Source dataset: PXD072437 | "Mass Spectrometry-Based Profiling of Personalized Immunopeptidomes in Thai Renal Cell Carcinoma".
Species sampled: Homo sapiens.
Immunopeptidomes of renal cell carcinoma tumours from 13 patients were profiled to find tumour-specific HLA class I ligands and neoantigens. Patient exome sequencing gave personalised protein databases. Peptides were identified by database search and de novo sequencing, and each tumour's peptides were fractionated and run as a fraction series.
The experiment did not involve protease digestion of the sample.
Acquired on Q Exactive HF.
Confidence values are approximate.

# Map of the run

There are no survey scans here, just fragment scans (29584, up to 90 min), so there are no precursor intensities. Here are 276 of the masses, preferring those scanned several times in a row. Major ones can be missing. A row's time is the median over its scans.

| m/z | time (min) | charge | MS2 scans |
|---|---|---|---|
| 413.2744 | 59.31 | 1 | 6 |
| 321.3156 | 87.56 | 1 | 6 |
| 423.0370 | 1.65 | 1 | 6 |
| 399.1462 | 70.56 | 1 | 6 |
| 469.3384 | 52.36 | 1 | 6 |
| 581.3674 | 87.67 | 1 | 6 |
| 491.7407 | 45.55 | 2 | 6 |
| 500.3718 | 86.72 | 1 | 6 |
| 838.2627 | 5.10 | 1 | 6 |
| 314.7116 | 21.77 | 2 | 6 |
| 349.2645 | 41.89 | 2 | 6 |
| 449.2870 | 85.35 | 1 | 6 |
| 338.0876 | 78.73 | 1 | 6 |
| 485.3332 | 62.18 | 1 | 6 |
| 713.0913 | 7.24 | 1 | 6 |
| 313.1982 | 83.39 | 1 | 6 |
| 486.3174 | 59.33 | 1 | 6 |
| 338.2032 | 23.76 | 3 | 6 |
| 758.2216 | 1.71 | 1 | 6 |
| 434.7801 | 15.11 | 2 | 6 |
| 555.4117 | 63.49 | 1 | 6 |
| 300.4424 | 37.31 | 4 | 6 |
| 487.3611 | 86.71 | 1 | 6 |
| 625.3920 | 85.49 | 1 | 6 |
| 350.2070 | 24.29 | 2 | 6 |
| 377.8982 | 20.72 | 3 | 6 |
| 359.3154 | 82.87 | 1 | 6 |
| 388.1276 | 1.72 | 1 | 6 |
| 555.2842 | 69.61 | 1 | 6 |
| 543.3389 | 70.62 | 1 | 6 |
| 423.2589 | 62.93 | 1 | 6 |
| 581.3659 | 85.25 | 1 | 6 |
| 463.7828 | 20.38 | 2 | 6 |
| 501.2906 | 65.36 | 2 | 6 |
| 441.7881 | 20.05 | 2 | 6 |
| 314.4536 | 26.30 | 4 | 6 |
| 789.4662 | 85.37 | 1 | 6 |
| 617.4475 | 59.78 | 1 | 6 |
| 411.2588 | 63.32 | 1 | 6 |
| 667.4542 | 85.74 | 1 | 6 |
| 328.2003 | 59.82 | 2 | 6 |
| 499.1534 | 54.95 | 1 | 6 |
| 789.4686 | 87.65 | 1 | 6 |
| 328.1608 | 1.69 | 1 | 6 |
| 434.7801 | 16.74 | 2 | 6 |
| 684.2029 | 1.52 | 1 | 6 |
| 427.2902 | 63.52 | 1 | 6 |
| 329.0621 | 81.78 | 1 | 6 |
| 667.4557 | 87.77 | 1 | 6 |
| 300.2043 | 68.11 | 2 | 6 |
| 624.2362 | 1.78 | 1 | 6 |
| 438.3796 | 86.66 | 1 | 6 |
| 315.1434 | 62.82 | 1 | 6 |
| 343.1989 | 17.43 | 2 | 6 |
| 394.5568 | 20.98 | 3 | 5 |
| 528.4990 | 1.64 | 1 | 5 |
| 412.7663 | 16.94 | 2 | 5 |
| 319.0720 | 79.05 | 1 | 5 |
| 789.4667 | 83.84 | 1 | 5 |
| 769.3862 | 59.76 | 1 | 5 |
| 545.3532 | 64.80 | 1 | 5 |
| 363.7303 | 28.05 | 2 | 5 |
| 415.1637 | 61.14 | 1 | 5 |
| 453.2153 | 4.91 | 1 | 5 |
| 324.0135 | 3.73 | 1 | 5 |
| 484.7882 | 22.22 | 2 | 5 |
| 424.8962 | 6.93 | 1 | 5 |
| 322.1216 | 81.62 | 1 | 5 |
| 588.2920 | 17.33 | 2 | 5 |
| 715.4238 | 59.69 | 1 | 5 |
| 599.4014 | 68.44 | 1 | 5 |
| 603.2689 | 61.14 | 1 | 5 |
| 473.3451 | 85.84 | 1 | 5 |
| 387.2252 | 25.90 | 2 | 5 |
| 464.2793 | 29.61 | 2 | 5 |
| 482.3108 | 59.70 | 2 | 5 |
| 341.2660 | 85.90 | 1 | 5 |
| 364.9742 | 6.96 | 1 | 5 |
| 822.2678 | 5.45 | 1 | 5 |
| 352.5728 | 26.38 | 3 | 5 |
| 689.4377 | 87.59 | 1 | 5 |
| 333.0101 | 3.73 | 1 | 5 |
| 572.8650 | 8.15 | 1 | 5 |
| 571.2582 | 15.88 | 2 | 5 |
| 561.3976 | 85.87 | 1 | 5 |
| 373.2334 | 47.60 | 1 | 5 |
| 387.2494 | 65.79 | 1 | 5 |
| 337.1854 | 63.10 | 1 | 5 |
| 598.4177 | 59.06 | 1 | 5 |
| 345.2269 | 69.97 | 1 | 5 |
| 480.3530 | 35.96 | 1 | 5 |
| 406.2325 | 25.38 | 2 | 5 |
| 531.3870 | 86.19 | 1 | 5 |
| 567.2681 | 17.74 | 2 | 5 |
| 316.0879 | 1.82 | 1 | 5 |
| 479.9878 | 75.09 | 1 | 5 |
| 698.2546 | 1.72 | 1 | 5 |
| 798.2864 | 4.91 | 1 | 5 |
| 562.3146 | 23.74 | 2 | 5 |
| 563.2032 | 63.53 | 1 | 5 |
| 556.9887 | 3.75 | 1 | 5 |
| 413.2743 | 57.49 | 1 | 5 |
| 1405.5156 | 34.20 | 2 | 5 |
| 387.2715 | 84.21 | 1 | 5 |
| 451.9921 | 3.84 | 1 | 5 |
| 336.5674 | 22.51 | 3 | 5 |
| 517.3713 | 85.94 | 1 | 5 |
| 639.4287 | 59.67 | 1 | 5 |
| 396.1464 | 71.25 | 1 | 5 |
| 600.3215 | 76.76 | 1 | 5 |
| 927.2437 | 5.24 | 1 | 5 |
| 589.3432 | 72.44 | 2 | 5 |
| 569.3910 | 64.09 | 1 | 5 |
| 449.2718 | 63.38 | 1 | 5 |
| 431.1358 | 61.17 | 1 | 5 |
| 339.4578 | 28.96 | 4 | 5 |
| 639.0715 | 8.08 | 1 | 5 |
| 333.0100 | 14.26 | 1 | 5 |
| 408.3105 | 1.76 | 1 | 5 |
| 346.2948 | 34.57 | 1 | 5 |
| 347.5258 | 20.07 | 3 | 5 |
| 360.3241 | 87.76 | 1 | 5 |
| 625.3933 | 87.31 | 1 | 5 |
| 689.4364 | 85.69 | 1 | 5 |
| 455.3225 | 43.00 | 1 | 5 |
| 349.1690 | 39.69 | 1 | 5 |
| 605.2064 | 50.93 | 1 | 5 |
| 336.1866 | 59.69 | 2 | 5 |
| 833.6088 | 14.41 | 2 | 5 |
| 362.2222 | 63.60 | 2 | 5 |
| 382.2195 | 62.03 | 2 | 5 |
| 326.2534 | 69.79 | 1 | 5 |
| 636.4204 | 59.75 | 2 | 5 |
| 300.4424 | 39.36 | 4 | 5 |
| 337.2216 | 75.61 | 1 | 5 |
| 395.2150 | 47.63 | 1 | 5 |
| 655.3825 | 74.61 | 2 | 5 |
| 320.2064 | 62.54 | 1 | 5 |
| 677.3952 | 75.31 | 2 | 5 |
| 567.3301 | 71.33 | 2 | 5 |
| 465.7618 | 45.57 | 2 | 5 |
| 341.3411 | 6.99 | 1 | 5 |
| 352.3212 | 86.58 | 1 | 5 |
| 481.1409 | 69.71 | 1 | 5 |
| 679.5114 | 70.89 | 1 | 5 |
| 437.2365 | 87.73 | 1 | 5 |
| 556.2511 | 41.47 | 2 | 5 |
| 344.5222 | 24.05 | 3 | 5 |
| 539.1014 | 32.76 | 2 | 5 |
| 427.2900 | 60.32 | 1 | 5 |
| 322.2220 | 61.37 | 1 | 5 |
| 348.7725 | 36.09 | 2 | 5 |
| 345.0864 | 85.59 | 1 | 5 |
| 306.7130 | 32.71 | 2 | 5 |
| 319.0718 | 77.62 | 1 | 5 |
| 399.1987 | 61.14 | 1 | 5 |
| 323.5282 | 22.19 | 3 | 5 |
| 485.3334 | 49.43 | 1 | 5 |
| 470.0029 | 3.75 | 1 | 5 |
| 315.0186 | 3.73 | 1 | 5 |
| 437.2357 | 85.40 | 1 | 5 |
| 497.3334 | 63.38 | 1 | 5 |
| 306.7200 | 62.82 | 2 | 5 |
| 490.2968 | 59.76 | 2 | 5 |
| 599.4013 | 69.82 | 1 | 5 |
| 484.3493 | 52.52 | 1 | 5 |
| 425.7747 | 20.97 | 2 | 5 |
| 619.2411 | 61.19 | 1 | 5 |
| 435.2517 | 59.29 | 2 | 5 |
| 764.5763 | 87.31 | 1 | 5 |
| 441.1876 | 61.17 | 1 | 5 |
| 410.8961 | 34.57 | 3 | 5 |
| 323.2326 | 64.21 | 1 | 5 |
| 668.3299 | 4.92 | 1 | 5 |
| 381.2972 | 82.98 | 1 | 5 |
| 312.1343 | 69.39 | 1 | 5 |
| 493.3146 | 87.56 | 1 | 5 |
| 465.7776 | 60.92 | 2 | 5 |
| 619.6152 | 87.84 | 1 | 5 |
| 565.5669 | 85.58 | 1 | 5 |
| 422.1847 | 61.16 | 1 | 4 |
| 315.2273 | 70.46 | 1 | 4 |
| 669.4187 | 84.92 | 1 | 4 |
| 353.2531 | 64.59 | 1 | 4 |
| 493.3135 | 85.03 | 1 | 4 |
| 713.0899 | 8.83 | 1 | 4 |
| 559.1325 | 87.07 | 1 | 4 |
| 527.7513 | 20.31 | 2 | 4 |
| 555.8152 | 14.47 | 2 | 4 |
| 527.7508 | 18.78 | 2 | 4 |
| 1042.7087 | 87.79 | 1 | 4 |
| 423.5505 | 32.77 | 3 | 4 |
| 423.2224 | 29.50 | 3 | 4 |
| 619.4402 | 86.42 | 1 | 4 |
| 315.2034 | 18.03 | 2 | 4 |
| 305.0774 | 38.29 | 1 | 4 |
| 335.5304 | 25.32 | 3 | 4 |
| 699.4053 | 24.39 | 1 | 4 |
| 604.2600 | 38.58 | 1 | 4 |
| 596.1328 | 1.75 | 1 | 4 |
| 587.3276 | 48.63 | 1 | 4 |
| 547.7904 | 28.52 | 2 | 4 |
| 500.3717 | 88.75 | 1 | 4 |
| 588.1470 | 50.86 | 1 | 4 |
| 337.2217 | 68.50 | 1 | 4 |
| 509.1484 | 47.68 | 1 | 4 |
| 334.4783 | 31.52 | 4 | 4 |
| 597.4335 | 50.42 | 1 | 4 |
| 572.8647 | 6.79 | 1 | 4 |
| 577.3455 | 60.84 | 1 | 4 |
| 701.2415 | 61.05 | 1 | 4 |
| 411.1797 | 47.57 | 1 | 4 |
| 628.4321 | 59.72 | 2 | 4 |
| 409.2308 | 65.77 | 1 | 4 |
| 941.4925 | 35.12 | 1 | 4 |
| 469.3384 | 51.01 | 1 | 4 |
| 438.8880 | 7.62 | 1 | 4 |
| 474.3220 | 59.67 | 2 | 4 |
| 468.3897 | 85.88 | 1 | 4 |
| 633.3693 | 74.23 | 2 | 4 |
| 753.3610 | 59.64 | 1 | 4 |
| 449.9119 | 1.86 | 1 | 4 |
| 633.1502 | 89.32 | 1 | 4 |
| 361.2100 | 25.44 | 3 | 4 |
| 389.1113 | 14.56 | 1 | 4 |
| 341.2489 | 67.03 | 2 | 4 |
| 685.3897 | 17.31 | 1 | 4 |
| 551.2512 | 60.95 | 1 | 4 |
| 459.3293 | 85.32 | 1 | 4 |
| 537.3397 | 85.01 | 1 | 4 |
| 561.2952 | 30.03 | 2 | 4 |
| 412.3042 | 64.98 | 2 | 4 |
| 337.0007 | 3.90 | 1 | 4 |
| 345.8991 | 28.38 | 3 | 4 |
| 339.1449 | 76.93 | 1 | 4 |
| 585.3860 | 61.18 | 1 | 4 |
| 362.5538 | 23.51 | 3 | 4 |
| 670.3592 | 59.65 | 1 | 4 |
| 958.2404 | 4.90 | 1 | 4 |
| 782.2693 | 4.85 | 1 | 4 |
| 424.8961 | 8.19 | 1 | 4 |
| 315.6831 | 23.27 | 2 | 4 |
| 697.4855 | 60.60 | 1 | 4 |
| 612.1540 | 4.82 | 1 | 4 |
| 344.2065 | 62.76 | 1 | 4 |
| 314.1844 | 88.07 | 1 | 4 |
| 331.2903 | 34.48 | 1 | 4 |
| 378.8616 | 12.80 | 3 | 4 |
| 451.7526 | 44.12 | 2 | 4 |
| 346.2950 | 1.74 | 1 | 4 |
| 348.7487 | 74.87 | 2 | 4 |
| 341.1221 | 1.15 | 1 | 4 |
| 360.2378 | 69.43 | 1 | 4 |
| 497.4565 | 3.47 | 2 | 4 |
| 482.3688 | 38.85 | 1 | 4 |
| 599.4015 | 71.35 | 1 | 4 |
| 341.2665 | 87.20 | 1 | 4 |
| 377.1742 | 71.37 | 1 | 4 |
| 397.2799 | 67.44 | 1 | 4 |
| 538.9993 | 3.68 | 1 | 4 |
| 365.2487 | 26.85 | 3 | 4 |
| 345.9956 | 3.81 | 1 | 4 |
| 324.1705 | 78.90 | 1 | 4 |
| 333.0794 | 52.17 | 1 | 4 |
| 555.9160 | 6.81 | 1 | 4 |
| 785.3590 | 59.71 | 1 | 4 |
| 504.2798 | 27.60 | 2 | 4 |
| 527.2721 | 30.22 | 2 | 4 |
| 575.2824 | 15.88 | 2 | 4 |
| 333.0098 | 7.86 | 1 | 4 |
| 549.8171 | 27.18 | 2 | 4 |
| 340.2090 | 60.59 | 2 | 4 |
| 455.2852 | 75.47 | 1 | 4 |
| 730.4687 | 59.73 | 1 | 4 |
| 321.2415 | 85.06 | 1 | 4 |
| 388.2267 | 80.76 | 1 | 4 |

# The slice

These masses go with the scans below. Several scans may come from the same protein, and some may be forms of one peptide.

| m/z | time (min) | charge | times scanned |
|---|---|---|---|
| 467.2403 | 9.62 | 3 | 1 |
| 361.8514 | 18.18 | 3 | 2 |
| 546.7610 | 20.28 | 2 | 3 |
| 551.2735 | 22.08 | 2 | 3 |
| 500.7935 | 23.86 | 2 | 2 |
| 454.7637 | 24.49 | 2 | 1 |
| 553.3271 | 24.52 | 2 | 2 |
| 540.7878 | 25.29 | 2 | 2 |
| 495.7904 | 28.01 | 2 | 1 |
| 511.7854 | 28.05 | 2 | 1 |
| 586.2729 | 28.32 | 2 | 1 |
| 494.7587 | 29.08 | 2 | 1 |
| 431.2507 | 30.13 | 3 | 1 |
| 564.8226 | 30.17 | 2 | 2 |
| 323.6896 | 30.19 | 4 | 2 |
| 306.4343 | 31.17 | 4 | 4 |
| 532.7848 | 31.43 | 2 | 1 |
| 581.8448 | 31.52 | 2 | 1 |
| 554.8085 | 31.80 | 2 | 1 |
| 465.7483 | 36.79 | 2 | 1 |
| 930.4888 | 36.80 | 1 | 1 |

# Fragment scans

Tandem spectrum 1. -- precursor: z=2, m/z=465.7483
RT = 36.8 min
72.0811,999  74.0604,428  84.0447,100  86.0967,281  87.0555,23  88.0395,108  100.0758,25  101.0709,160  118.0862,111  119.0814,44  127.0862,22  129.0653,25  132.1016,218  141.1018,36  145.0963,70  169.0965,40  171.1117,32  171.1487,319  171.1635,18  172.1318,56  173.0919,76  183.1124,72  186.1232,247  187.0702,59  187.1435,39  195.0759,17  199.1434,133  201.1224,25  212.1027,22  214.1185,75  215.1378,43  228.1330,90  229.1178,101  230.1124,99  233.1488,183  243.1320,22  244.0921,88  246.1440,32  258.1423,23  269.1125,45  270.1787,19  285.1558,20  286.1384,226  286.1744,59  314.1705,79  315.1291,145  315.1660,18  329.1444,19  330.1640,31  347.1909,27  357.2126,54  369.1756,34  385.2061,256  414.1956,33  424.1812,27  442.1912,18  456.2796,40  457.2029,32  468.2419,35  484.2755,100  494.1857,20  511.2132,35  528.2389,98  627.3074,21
Fragment assignments: imm V 72.0811, imm T 74.0604, imm L/I 86.0967, a2 186.1232, y1 132.1016, y2 233.1488, imm Q 101.0709, int. DQA 315.1291, imm D 88.0395, imm Q-NH3 84.0447, b5 528.2389, b2 214.1185, y3-H2O 286.1744, y2-H2O 215.1378, y5-H2O 456.2796, b5-NH3 511.2132, int. VDQA 414.1956, b4 457.2029, a1 87.0555, b6 627.3074, b3 329.1444
Match: NVDQAVATL
Match confidence: 99%
Protein: Putative dehydrogenase/reductase SDR family member 4-like 1 (DHRS4L1, P0CG22) (or a close relative)

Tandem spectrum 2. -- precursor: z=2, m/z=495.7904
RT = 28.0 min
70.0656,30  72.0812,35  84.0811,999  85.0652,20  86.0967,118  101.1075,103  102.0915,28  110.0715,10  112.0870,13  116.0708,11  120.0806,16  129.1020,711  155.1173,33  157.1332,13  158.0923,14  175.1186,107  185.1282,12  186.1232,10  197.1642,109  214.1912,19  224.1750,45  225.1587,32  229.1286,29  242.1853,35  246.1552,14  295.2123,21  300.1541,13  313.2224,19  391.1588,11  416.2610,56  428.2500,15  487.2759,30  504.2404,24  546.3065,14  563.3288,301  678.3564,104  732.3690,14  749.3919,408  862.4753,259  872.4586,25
Fragment assignments: imm K-NH3 84.0811, y7 749.3919, y5 563.3288, y8 862.4753, imm L/I 86.0967, y1 175.1186, y6 678.3564, a1 101.1075, y4 416.2610, b2-H2O 224.1750, b2 242.1853, b2-NH3 225.1587, prec-NH3++ 487.2759, y2-NH3 229.1286, b3-H2O 295.2123, a2 214.1912, b3 313.2224, imm F 120.0806, b4 428.2500, y1-NH3 158.0923, y2 246.1552, y5-NH3 546.3065, y7-NH3 732.3690, int. LAD 300.1541, imm R-NH3 112.0870, int. LA-CO 157.1332, int. LA 185.1282, int. ADFG 391.1588
Match: KLADFGLAR
Match confidence: 90%
Close rivals: KIADFGLAR [5%]
These differ only by I and L, which have the same mass.
Protein: Cyclin-dependent kinase 17 (CDK17, Q00537) (or a close relative)

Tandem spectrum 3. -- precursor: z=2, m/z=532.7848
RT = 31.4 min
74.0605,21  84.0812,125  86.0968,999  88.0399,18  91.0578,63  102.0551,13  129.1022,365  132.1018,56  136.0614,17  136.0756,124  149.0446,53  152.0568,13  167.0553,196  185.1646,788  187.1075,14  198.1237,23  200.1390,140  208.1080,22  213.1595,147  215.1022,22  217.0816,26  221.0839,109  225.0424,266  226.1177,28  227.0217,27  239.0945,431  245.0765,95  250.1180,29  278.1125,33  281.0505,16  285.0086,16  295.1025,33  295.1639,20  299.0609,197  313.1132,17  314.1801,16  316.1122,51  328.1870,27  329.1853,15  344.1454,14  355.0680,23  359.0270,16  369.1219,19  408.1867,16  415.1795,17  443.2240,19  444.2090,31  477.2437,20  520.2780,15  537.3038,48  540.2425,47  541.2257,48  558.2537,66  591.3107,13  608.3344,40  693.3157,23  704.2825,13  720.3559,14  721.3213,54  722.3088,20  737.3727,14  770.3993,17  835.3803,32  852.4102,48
Fragment assignments: imm L/I 86.0968, a2 185.1646, b2 213.1595, int. AK 200.1390, imm K-NH3 84.0812, imm Y 136.0756, int. DE 245.0765, y1 132.1018, int. DEA 316.1122, y7 852.4102, y4 537.3038, y5 608.3344, int. NY 278.1125, y7-NH3 835.3803, int. DEAK 444.2090, int. NY-CO 250.1180, b3 328.1870, int. DE-CO 217.0816, int. VD 215.1022, y2 295.1639, int. AKNY 477.2437, int. EAKN 443.2240, imm D 88.0399, b7 770.3993, int. VDEA 415.1795, int. AKN 314.1801, y4-NH3 520.2780, y6-NH3 720.3559, int. VD-CO 187.1075, y6 737.3727, int. VDE 344.1454, y5-NH3 591.3107, imm E 102.0551
Match: LVDEAKNYL
Match confidence: 99%
Protein: Kelch-like protein 20 (KLHL20, Q9Y2M5)

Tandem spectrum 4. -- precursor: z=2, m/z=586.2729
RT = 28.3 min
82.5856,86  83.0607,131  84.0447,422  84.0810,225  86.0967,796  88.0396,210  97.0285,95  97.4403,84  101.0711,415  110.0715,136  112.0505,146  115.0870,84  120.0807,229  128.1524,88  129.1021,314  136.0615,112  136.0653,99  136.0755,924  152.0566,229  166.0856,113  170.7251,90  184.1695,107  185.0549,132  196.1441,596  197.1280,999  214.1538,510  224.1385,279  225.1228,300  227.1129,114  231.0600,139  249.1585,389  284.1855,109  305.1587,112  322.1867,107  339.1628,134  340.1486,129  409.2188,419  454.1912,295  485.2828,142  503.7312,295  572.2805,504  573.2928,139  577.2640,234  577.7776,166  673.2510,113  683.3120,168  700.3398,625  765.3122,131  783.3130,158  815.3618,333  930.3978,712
Fragment assignments: imm Y 136.0755, imm L/I 86.0967, y7 930.3978, y5 700.3398, a2 214.1538, y4 572.2805, imm Q-NH3 84.0447, y3 409.2188, a1 101.0711, y6 815.3618, b2-NH3 225.1228, b4-H2O 454.1912, b8++ 503.7312, b2-H2O 224.1385, prec-H2O++ 577.2640, imm F 120.0807, imm D 88.0396, y5-NH3 683.3120, int. DD 231.0600, b3-H2O 339.1628, b3-NH3 340.1486, y1 166.0856, y2-NH3 305.1587, y2 322.1867
Match: QLDDQYSRF
Match confidence: 99%
Protein: Signal transducer and activator of transcription 1-alpha/beta (STAT1, P42224)

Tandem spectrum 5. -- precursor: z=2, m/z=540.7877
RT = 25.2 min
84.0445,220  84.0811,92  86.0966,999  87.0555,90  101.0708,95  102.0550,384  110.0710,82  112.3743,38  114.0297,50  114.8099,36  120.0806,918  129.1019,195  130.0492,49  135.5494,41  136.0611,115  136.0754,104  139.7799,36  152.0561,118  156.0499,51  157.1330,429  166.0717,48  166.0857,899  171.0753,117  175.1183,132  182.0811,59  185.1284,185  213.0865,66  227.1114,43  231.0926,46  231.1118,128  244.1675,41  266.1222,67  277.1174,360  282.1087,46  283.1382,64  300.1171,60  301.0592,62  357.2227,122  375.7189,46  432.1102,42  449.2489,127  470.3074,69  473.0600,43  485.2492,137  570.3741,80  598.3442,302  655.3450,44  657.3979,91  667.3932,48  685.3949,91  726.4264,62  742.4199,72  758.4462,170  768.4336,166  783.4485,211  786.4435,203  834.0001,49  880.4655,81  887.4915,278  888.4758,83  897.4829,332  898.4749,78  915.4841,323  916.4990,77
Fragment assignments: imm L/I 86.0966, imm F 120.0806, y1 166.0857, imm E 102.0550, y2-H2O 277.1174, b8-H2O 897.4829, b8 915.4841, a8 887.4915, imm E-H2O 84.0445, b7 786.4435, a7 758.4462, b7-H2O 768.4336, b3 357.2227, imm Q 101.0708, a6 657.3979, b6 685.3949, b4 470.3074, b6-H2O 667.3932
Match: LSRLQSTEF
Match confidence: 99%
Protein: Dematin (DMTN, Q08495)

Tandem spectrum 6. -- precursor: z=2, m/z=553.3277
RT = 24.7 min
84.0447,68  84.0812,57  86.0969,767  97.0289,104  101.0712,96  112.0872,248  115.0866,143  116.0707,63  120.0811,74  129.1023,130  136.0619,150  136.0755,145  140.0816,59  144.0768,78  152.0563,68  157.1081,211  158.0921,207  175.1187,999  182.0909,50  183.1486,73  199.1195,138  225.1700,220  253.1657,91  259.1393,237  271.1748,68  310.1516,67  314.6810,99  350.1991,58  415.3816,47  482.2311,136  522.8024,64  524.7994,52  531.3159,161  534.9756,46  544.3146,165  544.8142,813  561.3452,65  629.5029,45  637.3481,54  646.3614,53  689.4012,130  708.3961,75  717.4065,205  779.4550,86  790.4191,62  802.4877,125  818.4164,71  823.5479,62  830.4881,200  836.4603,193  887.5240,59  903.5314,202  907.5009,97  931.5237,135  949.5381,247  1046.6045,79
Fragment assignments: y1 175.1187, prec-NH3++ 544.8142, imm L/I 86.0969, imm R-NH3 112.0872, y8 949.5381, y2-NH3 259.1393, y1-H2O 157.1081, y1-NH3 158.0921, b6 717.4065, b7 830.4881, y7 836.4603, prec-H2O++ 544.3146, b8 931.5237, y6 689.4012, a7 802.4877, b5-H2O++ 314.6810, imm Q 101.0712, b2-NH3 253.1657, imm F 120.0811, imm Q-NH3 84.0447, y5 561.3452, b6-H2O++ 350.1991, b5 646.3614
Match: RLFQTAITR
Match confidence: 99%
Protein: Small ribosomal subunit protein uS2m (MRPS2, Q9Y399)

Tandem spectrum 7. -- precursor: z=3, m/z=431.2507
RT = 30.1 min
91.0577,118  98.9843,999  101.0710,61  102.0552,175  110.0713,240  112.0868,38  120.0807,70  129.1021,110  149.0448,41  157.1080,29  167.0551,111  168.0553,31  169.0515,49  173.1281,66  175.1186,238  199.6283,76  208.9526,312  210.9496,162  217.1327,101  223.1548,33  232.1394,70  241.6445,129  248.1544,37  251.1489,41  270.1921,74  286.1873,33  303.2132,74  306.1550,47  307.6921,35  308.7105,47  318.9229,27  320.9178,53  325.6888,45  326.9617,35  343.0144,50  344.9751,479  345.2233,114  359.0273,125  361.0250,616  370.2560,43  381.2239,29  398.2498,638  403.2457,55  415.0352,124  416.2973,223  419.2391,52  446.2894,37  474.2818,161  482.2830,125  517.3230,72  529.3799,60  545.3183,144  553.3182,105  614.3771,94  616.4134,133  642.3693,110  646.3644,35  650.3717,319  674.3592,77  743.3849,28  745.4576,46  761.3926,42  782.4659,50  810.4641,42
Fragment assignments: b3 398.2498, y6 650.3717, imm H 110.0713, y1 175.1186, y4++ 241.6445, y4 482.2830, y3 345.2233, b5 642.3693, y5 553.3182, a5 614.3771, b3++ 199.6283, b2 270.1921, y2 232.1394, imm F 120.0807, imm Q 101.0710, int. PAHI 419.2391, a7 782.4659, int. PAH 306.1550, y6++ 325.6888, a3 370.2560, b7 810.4641, imm R-NH3 112.0868, b4++ 248.1544, y1-H2O 157.1080, b3-NH3 381.2239
Match: RLQPFPAHIGR
Match confidence: 99%
Protein: ARF GTPase-activating protein GIT2 (GIT2, Q14161)

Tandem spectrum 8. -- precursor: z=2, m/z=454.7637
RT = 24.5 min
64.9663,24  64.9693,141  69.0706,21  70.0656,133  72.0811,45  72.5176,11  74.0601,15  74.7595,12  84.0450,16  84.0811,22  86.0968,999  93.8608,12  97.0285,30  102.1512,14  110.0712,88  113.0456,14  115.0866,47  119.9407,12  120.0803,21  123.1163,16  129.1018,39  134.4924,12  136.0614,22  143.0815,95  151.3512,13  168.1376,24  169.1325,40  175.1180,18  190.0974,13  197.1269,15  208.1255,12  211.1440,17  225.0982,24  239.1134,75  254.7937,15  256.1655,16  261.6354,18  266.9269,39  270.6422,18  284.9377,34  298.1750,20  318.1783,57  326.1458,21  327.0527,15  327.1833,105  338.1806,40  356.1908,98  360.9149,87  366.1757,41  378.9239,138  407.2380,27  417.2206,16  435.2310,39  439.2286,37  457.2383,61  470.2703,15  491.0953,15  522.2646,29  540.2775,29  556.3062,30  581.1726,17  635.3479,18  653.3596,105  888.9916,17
Fragment assignments: imm L/I 86.0968, imm P 70.0656, y6 653.3596, y6++ 327.1833, y3 356.1908, b2 143.0815, imm H 110.0712, int. TH 239.1134, y4 457.2383, y6-H2O++ 318.1783, a2 115.0866, imm V 72.0811, int. PV-CO 169.1325, y3-H2O 338.1806, int. PVTH 435.2310, y4-H2O 439.2286, y5 556.3062, int. PVTHS 522.2646, int. HS 225.0982, int. THS 326.1458, int. PVT 298.1750, y6-H2O 635.3479, int. IP 211.1440, b3 256.1655, int. PV 197.1269, imm T 74.0601
Match: AAIPVTHSL
Match confidence: 99%
Protein: GTPase-activating Rap/Ran-GAP domain-like protein 3 (GARNL3, Q5VVW2)

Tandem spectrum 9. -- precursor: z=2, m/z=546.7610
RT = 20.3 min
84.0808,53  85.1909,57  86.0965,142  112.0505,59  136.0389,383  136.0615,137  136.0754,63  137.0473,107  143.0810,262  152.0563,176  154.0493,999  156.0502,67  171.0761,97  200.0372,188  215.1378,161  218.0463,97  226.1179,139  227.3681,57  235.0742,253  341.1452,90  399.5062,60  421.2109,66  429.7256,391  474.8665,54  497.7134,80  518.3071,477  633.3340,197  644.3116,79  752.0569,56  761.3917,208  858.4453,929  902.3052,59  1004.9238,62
Fragment assignments: y7 858.4453, y4 518.3071, y7++ 429.7256, b2 235.0742, y6 761.3917, y5 633.3340, y2 215.1378, int. PQ 226.1179, b2-CH4SO 171.0761, int. PQD 341.1452, int. PQDFR 644.3116, y7-NH3++ 421.2109
Match: SM[Oxidation]PQDFRPV
Match confidence: 99%
Protein: Partitioning defective 6 homolog beta (PARD6B, Q9BYG5)

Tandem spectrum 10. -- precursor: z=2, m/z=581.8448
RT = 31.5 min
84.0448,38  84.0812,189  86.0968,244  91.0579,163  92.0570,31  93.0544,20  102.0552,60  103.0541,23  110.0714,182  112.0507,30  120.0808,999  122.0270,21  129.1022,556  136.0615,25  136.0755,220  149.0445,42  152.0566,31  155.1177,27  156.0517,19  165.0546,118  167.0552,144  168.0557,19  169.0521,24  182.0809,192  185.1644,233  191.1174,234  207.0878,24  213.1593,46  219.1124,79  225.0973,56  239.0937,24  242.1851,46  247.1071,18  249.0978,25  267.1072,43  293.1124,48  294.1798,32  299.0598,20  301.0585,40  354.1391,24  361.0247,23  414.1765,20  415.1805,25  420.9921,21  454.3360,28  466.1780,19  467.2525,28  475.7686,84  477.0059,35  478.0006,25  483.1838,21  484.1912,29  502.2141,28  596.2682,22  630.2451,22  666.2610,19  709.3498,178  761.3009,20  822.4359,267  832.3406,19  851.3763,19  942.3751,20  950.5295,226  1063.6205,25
Fragment assignments: y6 822.4359, imm L/I 86.0968, a2 185.1644, y7 950.5295, imm Y 136.0755, y1 182.0809, imm K-NH3 84.0812, y5 709.3498, y7++ 475.7686, imm E 102.0552, y2-H2O 293.1124, b2 213.1593, imm E-H2O 84.0448, y7-NH3++ 467.2525, b4 454.3360, y8 1063.6205, y4 596.2682
Match: VLKIIREEY
Match confidence: 99%
Protein: Translation initiation factor eIF2B subunit beta (EIF2B2, P49770)

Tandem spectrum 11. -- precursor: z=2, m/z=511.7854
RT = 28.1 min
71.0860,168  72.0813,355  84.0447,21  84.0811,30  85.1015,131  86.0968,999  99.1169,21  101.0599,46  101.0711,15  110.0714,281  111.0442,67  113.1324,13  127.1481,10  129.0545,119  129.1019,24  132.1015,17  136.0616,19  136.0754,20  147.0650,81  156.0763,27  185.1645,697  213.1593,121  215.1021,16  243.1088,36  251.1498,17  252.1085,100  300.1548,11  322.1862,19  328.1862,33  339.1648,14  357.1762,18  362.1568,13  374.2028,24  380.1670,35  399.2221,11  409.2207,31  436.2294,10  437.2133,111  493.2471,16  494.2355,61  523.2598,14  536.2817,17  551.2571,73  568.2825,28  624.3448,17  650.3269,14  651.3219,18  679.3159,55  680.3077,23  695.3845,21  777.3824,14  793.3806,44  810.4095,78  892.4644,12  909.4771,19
Fragment assignments: imm L/I 86.0968, a2 185.1645, imm V 72.0813, imm H 110.0714, b2 213.1593, int. DAIH 437.2133, int. HN 252.1085, y7 810.4095, y4-NH3 494.2355, y7-NH3 793.3806, int. NQ 243.1088, int. HNQ 380.1670, b3 328.1862, y3 374.2028, y6 695.3845, imm Q-NH3 84.0447, int. AIH 322.1862, y8 909.4771, y3-NH3 357.1762, int. IH 251.1498, y1 132.1015, y5 624.3448, int. VD 215.1021, y4-H2O 493.2471, imm Q 101.0711, b4 399.2221, int. DAI 300.1548, int. AIHN 436.2294
Match: LVDAIHNQL
Match confidence: 99%
Protein: Ufm1-specific protease 2 (UFSP2, Q9NUQ7)

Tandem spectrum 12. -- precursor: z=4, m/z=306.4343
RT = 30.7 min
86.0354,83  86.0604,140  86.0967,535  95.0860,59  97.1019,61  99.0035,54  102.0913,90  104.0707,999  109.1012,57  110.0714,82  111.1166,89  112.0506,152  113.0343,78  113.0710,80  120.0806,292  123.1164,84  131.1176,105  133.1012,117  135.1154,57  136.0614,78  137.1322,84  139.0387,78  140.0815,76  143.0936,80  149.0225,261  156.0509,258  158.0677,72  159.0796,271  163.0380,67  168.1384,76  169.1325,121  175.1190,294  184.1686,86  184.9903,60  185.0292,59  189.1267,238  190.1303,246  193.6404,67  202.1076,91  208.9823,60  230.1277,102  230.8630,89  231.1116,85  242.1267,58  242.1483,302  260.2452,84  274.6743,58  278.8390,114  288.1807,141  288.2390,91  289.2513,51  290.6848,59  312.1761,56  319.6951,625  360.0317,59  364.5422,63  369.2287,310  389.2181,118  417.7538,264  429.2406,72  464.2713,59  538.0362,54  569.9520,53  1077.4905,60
Fragment assignments: y5++ 319.6951, imm L/I 86.0967, y6++ 369.2287, b2 242.1483, y1 175.1190, imm F 120.0806, y7++ 417.7538, b3 389.2181, y7+++ 278.8390, imm H 110.0714, int. GRIH 464.2713, y2 312.1761
Match: LQFPVGRIHR
Match confidence: 99%
Protein: Histone H2A type 1-A (H2AC1, Q96QV6) (or a close relative)

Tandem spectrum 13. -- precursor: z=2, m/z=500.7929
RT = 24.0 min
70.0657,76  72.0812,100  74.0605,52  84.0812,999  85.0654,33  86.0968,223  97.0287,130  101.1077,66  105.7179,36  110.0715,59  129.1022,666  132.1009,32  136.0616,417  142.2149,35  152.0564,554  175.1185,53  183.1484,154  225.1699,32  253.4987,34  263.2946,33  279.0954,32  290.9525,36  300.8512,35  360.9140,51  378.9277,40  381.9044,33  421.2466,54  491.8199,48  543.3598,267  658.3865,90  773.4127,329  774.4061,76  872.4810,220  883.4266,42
Fragment assignments: imm K-NH3 84.0812, y7 773.4127, y5 543.3598, imm L/I 86.0968, y8 872.4810, imm V 72.0812, y6 658.3865, a1 101.1077, y1 132.1009
Match: KVDDARALL
Match confidence: 99%
Protein: Leucine-rich PPR motif-containing protein, mitochondrial (LRPPRC, P42704)

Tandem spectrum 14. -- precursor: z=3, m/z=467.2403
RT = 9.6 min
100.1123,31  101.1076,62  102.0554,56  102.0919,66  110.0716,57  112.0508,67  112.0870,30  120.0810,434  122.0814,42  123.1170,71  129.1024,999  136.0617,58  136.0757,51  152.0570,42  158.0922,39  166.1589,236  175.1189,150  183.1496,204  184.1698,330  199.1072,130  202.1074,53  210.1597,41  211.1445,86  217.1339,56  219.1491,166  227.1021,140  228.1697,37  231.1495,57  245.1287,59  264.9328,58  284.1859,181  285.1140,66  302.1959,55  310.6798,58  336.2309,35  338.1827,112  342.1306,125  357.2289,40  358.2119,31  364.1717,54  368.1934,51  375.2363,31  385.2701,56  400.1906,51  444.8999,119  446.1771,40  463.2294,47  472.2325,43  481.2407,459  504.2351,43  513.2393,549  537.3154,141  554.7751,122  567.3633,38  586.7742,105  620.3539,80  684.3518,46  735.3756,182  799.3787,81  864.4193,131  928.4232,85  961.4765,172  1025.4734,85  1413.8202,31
Fragment assignments: y8++ 513.2393, y8-CH4SO++ 481.2407, imm F 120.0810, y6-CH4SO 735.3756, y8-CH4SO 961.4765, y1 175.1189, y4 537.3154, y7-CH4SO 864.4193, int. PED 342.1306, y9-CH4SO++ 554.7751, y2 338.1827, y9++ 586.7742, b2-NH3 211.1445, y7 928.4232, y8 1025.4734, y6 799.3787, y5-CH4SO 620.3539, a1 101.1076, imm E 102.0554, y6-CH4SO++ 368.1934, imm Y 136.0757, y6++ 400.1906, y5 684.3518, y8-H2O++ 504.2351, b2-H2O 210.1597, b3-H2O 357.2289, y1-NH3 158.0922, b2 228.1697, b3-NH3 358.2119, b3 375.2363, imm R-NH3 112.0870
Match: KVFPEDM[Oxidation]AKYR
Match confidence: 99%
Protein: Mediator of RNA polymerase II transcription subunit 10 (MED10, Q9BTT4)

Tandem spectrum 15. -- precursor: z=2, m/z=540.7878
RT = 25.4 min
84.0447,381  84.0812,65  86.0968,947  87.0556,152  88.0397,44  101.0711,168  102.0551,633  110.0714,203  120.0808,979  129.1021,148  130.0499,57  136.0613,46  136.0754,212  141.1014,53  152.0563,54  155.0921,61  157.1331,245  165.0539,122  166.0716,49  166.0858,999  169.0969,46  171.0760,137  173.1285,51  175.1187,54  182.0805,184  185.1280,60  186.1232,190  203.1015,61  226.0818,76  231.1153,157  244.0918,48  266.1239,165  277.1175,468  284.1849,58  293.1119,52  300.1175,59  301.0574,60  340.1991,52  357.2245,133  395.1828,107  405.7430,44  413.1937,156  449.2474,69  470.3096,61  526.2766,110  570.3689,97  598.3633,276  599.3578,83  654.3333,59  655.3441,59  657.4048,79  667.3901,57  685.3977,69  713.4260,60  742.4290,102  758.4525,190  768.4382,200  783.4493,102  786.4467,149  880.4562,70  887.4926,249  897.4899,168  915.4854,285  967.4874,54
Same precursor as scan 5 and at about the same time. The peaks in common include that scan's b3, b4, b6, b7, b8 and y1.
Fragment assignments: y1 166.0858, imm F 120.0808, imm L/I 86.0968, imm E 102.0551, y2-H2O 277.1175, imm E-H2O 84.0447, b8 915.4854, b5 598.3633, a8 887.4926, b7-H2O 768.4382, a7 758.4525, imm Q 101.0711, b8-H2O 897.4899, b7 786.4467, b3 357.2245, a5 570.3689, a6 657.4048, y7 880.4562, b6 685.3977, b8-H2O++ 449.2474, b4 470.3096, b6-H2O 667.3901, y8 967.4874, b3-NH3 340.1991, a2 173.1285
Match: LSRLQSTEF
Match confidence: 99%
Protein: Dematin (DMTN, Q08495)

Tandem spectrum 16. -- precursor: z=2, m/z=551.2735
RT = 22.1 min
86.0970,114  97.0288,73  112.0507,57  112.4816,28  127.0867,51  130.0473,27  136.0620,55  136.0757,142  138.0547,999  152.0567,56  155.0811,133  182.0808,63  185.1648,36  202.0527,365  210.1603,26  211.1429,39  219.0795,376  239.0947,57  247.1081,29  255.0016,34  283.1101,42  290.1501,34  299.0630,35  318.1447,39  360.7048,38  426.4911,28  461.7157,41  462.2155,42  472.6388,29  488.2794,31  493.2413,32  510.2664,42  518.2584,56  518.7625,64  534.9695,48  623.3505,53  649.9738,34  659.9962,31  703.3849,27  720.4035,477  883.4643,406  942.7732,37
Fragment assignments: no assignments
Match: no confident match

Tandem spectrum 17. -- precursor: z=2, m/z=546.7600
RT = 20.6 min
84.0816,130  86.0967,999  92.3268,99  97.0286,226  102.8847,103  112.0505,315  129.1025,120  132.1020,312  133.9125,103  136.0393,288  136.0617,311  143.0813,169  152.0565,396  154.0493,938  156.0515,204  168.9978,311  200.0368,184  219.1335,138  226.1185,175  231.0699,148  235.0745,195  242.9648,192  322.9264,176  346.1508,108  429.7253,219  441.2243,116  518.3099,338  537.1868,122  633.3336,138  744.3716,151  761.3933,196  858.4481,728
Same precursor as scan 9 and at about the same time. Shared peaks include that scan's b2, y4, y5, y6, y7 and y7++.
Fragment assignments: y7 858.4481, y4 518.3099, y7++ 429.7253, y6 761.3933, b2 235.0745, y6-NH3 744.3716, y5 633.3336
Match: SM[Oxidation]PQDFRPV
Match confidence: 99%
Protein: Partitioning defective 6 homolog beta (PARD6B, Q9BYG5)

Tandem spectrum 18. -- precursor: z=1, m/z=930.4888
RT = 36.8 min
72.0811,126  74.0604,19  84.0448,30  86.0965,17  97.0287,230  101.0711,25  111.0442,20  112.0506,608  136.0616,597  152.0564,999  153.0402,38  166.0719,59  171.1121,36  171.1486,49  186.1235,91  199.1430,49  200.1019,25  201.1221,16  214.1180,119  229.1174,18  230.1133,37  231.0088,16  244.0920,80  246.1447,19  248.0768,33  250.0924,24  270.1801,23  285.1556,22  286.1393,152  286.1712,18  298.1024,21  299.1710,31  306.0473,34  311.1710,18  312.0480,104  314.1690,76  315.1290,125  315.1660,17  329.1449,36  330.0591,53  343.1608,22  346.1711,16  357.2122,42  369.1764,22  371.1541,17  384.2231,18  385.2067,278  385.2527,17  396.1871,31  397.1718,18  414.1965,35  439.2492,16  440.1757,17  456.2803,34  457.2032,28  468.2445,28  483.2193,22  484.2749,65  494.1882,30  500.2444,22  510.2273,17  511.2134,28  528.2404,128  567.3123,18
Same neutral mass as scan 1, at another charge and at about the same time. Shared peaks include that scan's b2, b3, b4 and b5.
Fragment assignments: b5 528.2404, imm V 72.0811, b2 214.1180, a2 186.1235, b3 329.1449, y5-H2O 456.2803, imm Q-NH3 84.0448, b4 457.2032, b5-NH3 511.2134, imm Q 101.0711, a5 500.2444, imm T 74.0604, b5-H2O 510.2273, imm L/I 86.0965, b4-NH3 440.1757
Match: NVDQAVATL
Match confidence: 90%
Protein: Putative dehydrogenase/reductase SDR family member 4-like 1 (DHRS4L1, P0CG22) (or a close relative)

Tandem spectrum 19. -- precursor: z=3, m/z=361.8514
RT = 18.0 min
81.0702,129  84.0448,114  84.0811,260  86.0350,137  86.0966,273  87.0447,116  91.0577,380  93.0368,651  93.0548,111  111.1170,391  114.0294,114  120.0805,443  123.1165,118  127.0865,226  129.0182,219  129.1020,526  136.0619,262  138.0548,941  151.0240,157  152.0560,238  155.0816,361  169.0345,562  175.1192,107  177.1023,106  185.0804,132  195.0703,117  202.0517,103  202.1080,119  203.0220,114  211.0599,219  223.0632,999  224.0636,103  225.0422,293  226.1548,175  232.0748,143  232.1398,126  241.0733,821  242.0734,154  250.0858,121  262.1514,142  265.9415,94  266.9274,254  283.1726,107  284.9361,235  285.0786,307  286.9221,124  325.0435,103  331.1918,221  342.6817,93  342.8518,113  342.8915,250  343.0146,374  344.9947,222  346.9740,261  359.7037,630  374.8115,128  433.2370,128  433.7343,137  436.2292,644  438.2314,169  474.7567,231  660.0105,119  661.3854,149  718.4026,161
Fragment assignments: y4 436.2292, y7++ 359.7037, imm F 120.0805, b2-CH4SO 155.0816, imm K-NH3 84.0811, y6++ 331.1918, y7 718.4026, y6 661.3854, y8++ M+1 433.7343, y8++ 433.2370, y2 232.1398, y1 175.1192
Match: AM[Oxidation]FGPKGFGR
Match confidence: 99%
Protein: Cysteine-rich protein 1 (CRIP1, P50238)

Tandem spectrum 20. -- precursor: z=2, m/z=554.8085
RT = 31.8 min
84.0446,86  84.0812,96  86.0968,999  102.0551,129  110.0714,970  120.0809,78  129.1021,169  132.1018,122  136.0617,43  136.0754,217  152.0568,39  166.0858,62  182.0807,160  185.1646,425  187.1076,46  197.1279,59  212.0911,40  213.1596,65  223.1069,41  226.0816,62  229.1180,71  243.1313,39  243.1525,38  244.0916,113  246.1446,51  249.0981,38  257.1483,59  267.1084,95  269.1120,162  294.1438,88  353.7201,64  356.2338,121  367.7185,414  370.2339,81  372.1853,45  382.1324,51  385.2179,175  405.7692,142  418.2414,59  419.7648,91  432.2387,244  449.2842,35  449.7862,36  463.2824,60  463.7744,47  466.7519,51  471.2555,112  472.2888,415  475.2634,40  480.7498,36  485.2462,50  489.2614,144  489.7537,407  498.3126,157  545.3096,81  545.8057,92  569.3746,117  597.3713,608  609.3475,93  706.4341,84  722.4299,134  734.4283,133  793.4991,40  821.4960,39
Fragment assignments: imm L/I 86.0968, imm H 110.0714, b5 597.3713, int. IV-CO 185.1646, b6++ 367.7185, b7++ 432.2387, b3 385.2179, b8++ 489.2614, b6 734.4283, imm E 102.0551, y1 132.1018, a5 569.3746, int. EN 244.0916, int. HE 267.1084, prec-H2O++ 545.8057, imm E-H2O 84.0446, a6 706.4341, y2-NH3 229.1180, int. IV 213.1596, int. EN-H2O 226.0816, y2 246.1446, int. HE-H2O 249.0981, b8-NH3++ 480.7498
Match: RLDIVHENL
Match confidence: 99%
Protein: Cyclin-dependent kinase 17 (CDK17, Q00537)

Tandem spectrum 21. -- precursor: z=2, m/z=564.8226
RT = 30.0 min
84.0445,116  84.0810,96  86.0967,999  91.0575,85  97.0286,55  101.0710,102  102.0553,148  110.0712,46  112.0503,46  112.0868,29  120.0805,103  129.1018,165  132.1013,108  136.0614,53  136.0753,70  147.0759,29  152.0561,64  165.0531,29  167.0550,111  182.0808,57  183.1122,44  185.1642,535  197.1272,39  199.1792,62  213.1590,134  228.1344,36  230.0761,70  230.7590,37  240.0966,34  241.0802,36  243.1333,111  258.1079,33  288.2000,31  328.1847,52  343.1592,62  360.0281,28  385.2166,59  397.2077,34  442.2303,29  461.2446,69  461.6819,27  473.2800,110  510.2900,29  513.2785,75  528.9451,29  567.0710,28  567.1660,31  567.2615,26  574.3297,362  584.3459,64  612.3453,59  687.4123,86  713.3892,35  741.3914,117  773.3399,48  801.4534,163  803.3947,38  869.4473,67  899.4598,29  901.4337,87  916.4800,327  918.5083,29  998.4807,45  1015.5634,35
Fragment assignments: imm L/I 86.0967, a2 185.1642, y5 574.3297, y8 916.4800, y7 801.4534, b2 213.1590, imm Q-NH3 84.0445, y4 473.2800, y1 132.1013, imm Q 101.0710, y6 687.4123, int. DN 230.0761, int. DNI 343.1592, b3 328.1847, int. NI 228.1344, b7 713.3892, y9 1015.5634, y2 288.2000, imm R-NH3 112.0868, b4 442.2303, y8-NH3 899.4598
Match: LVDNITGQRL
Match confidence: 99%
Protein: Plectin (PLEC, Q15149)

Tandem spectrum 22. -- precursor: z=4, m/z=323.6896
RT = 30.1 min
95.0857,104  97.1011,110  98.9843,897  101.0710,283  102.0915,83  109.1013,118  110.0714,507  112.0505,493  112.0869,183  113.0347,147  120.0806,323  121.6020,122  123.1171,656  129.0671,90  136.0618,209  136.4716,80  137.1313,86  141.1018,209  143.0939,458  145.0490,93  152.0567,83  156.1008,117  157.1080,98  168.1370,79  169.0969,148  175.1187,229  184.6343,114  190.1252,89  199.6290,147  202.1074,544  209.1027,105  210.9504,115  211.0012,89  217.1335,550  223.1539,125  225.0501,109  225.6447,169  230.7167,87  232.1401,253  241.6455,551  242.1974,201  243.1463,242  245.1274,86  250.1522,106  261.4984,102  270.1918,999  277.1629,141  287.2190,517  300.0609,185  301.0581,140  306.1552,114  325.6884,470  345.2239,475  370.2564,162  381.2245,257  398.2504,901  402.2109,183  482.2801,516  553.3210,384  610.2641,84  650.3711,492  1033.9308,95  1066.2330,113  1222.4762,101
The same neutral mass as scan 7, in a different charge state and at about the same time. The peaks in common include scan 7's y1, y2, y3, y4, y4++, y5, y6 and y6++.
Fragment assignments: b2 270.1918, b3 398.2504, y4++ 241.6455, int. PF-CO 217.1335, y4 482.2801, imm H 110.0714, y6 650.3711, y3 345.2239, y6++ 325.6884, y5 553.3210, imm F 120.0806, imm Q 101.0710, b3-NH3 381.2245, y2 232.1401, y1 175.1187, int. PA-CO 141.1018, a2 242.1974, imm R-NH3 112.0869, a3 370.2564, int. PA 169.0969, b3++ 199.6290, y5++ 277.1629, int. PAH 306.1552, int. AH 209.1027, y1-H2O 157.1080, int. PF 245.1274
Match: RLQPFPAHIGR
Match confidence: 99%
Protein: ARF GTPase-activating protein GIT2 (GIT2, Q14161)

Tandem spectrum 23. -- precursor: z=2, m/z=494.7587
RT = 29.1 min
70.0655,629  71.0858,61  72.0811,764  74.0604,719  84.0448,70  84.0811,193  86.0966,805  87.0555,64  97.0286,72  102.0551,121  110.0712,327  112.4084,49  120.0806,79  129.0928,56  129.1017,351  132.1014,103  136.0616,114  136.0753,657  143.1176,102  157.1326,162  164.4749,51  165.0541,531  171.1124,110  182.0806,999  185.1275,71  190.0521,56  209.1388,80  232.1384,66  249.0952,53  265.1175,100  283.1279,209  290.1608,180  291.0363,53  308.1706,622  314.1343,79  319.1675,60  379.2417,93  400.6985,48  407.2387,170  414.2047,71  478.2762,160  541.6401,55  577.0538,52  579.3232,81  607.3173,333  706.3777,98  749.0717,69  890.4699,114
Fragment assignments: y1 182.0806, imm L/I 86.0966, imm V 72.0811, imm T 74.0604, imm Y 136.0753, b3 308.1706, b6 607.3173, imm H 110.0712, y2 283.1279, b3-H2O 290.1608, b4 407.2387, b5 478.2762, imm E 102.0551, b2 171.1124, a2 143.1176, y2-H2O 265.1175, a4 379.2417, a6 579.3232, imm E-H2O 84.0448, y7-H2O++ 400.6985
Match: GIHVAEVTY
Match confidence: 99%
Protein: Cytosolic iron-sulfur assembly component 3 (CIAO3, Q9H6Q4)

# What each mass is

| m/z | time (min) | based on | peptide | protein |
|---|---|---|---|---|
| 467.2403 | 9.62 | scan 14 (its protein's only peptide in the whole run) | KVFPEDM[Oxidation]AKYR | MED10 (rests on one peptide) |
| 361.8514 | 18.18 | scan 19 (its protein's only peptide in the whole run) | AM[Oxidation]FGPKGFGR | CRIP1 (rests on one peptide) |
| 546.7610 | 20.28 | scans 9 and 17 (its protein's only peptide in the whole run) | SM[Oxidation]PQDFRPV | PARD6B (rests on one peptide) |
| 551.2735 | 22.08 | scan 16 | unknown | - |
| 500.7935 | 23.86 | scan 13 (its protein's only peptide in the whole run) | KVDDARALL | LRPPRC (rests on one peptide) |
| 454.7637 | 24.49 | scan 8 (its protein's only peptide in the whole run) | AAIPVTHSL | GARNL3 (rests on one peptide) |
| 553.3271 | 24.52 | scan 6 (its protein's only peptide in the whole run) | RLFQTAITR | MRPS2 (rests on one peptide) |
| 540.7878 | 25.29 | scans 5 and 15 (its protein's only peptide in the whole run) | LSRLQSTEF | DMTN (rests on one peptide) |
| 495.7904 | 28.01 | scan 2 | KLADFGLAR | CDK17 (or a close relative) |
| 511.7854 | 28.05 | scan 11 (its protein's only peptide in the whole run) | LVDAIHNQL | UFSP2 (rests on one peptide) |
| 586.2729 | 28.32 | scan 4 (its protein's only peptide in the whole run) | QLDDQYSRF | STAT1 (rests on one peptide) |
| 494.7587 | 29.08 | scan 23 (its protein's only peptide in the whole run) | GIHVAEVTY | CIAO3 (rests on one peptide) |
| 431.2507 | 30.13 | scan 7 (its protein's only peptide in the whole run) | RLQPFPAHIGR | GIT2 (rests on one peptide) |
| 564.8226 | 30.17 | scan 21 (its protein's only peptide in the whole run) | LVDNITGQRL | PLEC (rests on one peptide) |
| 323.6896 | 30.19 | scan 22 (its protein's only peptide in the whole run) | RLQPFPAHIGR | GIT2 (rests on one peptide) |
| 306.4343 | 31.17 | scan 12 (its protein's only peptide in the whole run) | LQFPVGRIHR | H2AC1 (or a close relative) (rests on one peptide) |
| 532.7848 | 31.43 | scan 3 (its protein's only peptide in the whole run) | LVDEAKNYL | KLHL20 (rests on one peptide) |
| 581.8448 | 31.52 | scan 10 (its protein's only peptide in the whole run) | VLKIIREEY | EIF2B2 (rests on one peptide) |
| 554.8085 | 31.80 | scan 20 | RLDIVHENL | CDK17 |
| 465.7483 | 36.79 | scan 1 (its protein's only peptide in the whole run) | NVDQAVATL | DHRS4L1 (or a close relative) (rests on one peptide) |
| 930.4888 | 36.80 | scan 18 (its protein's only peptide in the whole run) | NVDQAVATL | DHRS4L1 (or a close relative) (rests on one peptide) |

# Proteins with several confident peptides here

- Scans 2 and 20: 2 peptides of Cyclin-dependent kinase 17 (CDK17, Q00537). These scans cover residues 93-101 and 328-336 of its 523 residues. 1 of the peptides could also come from a close relative.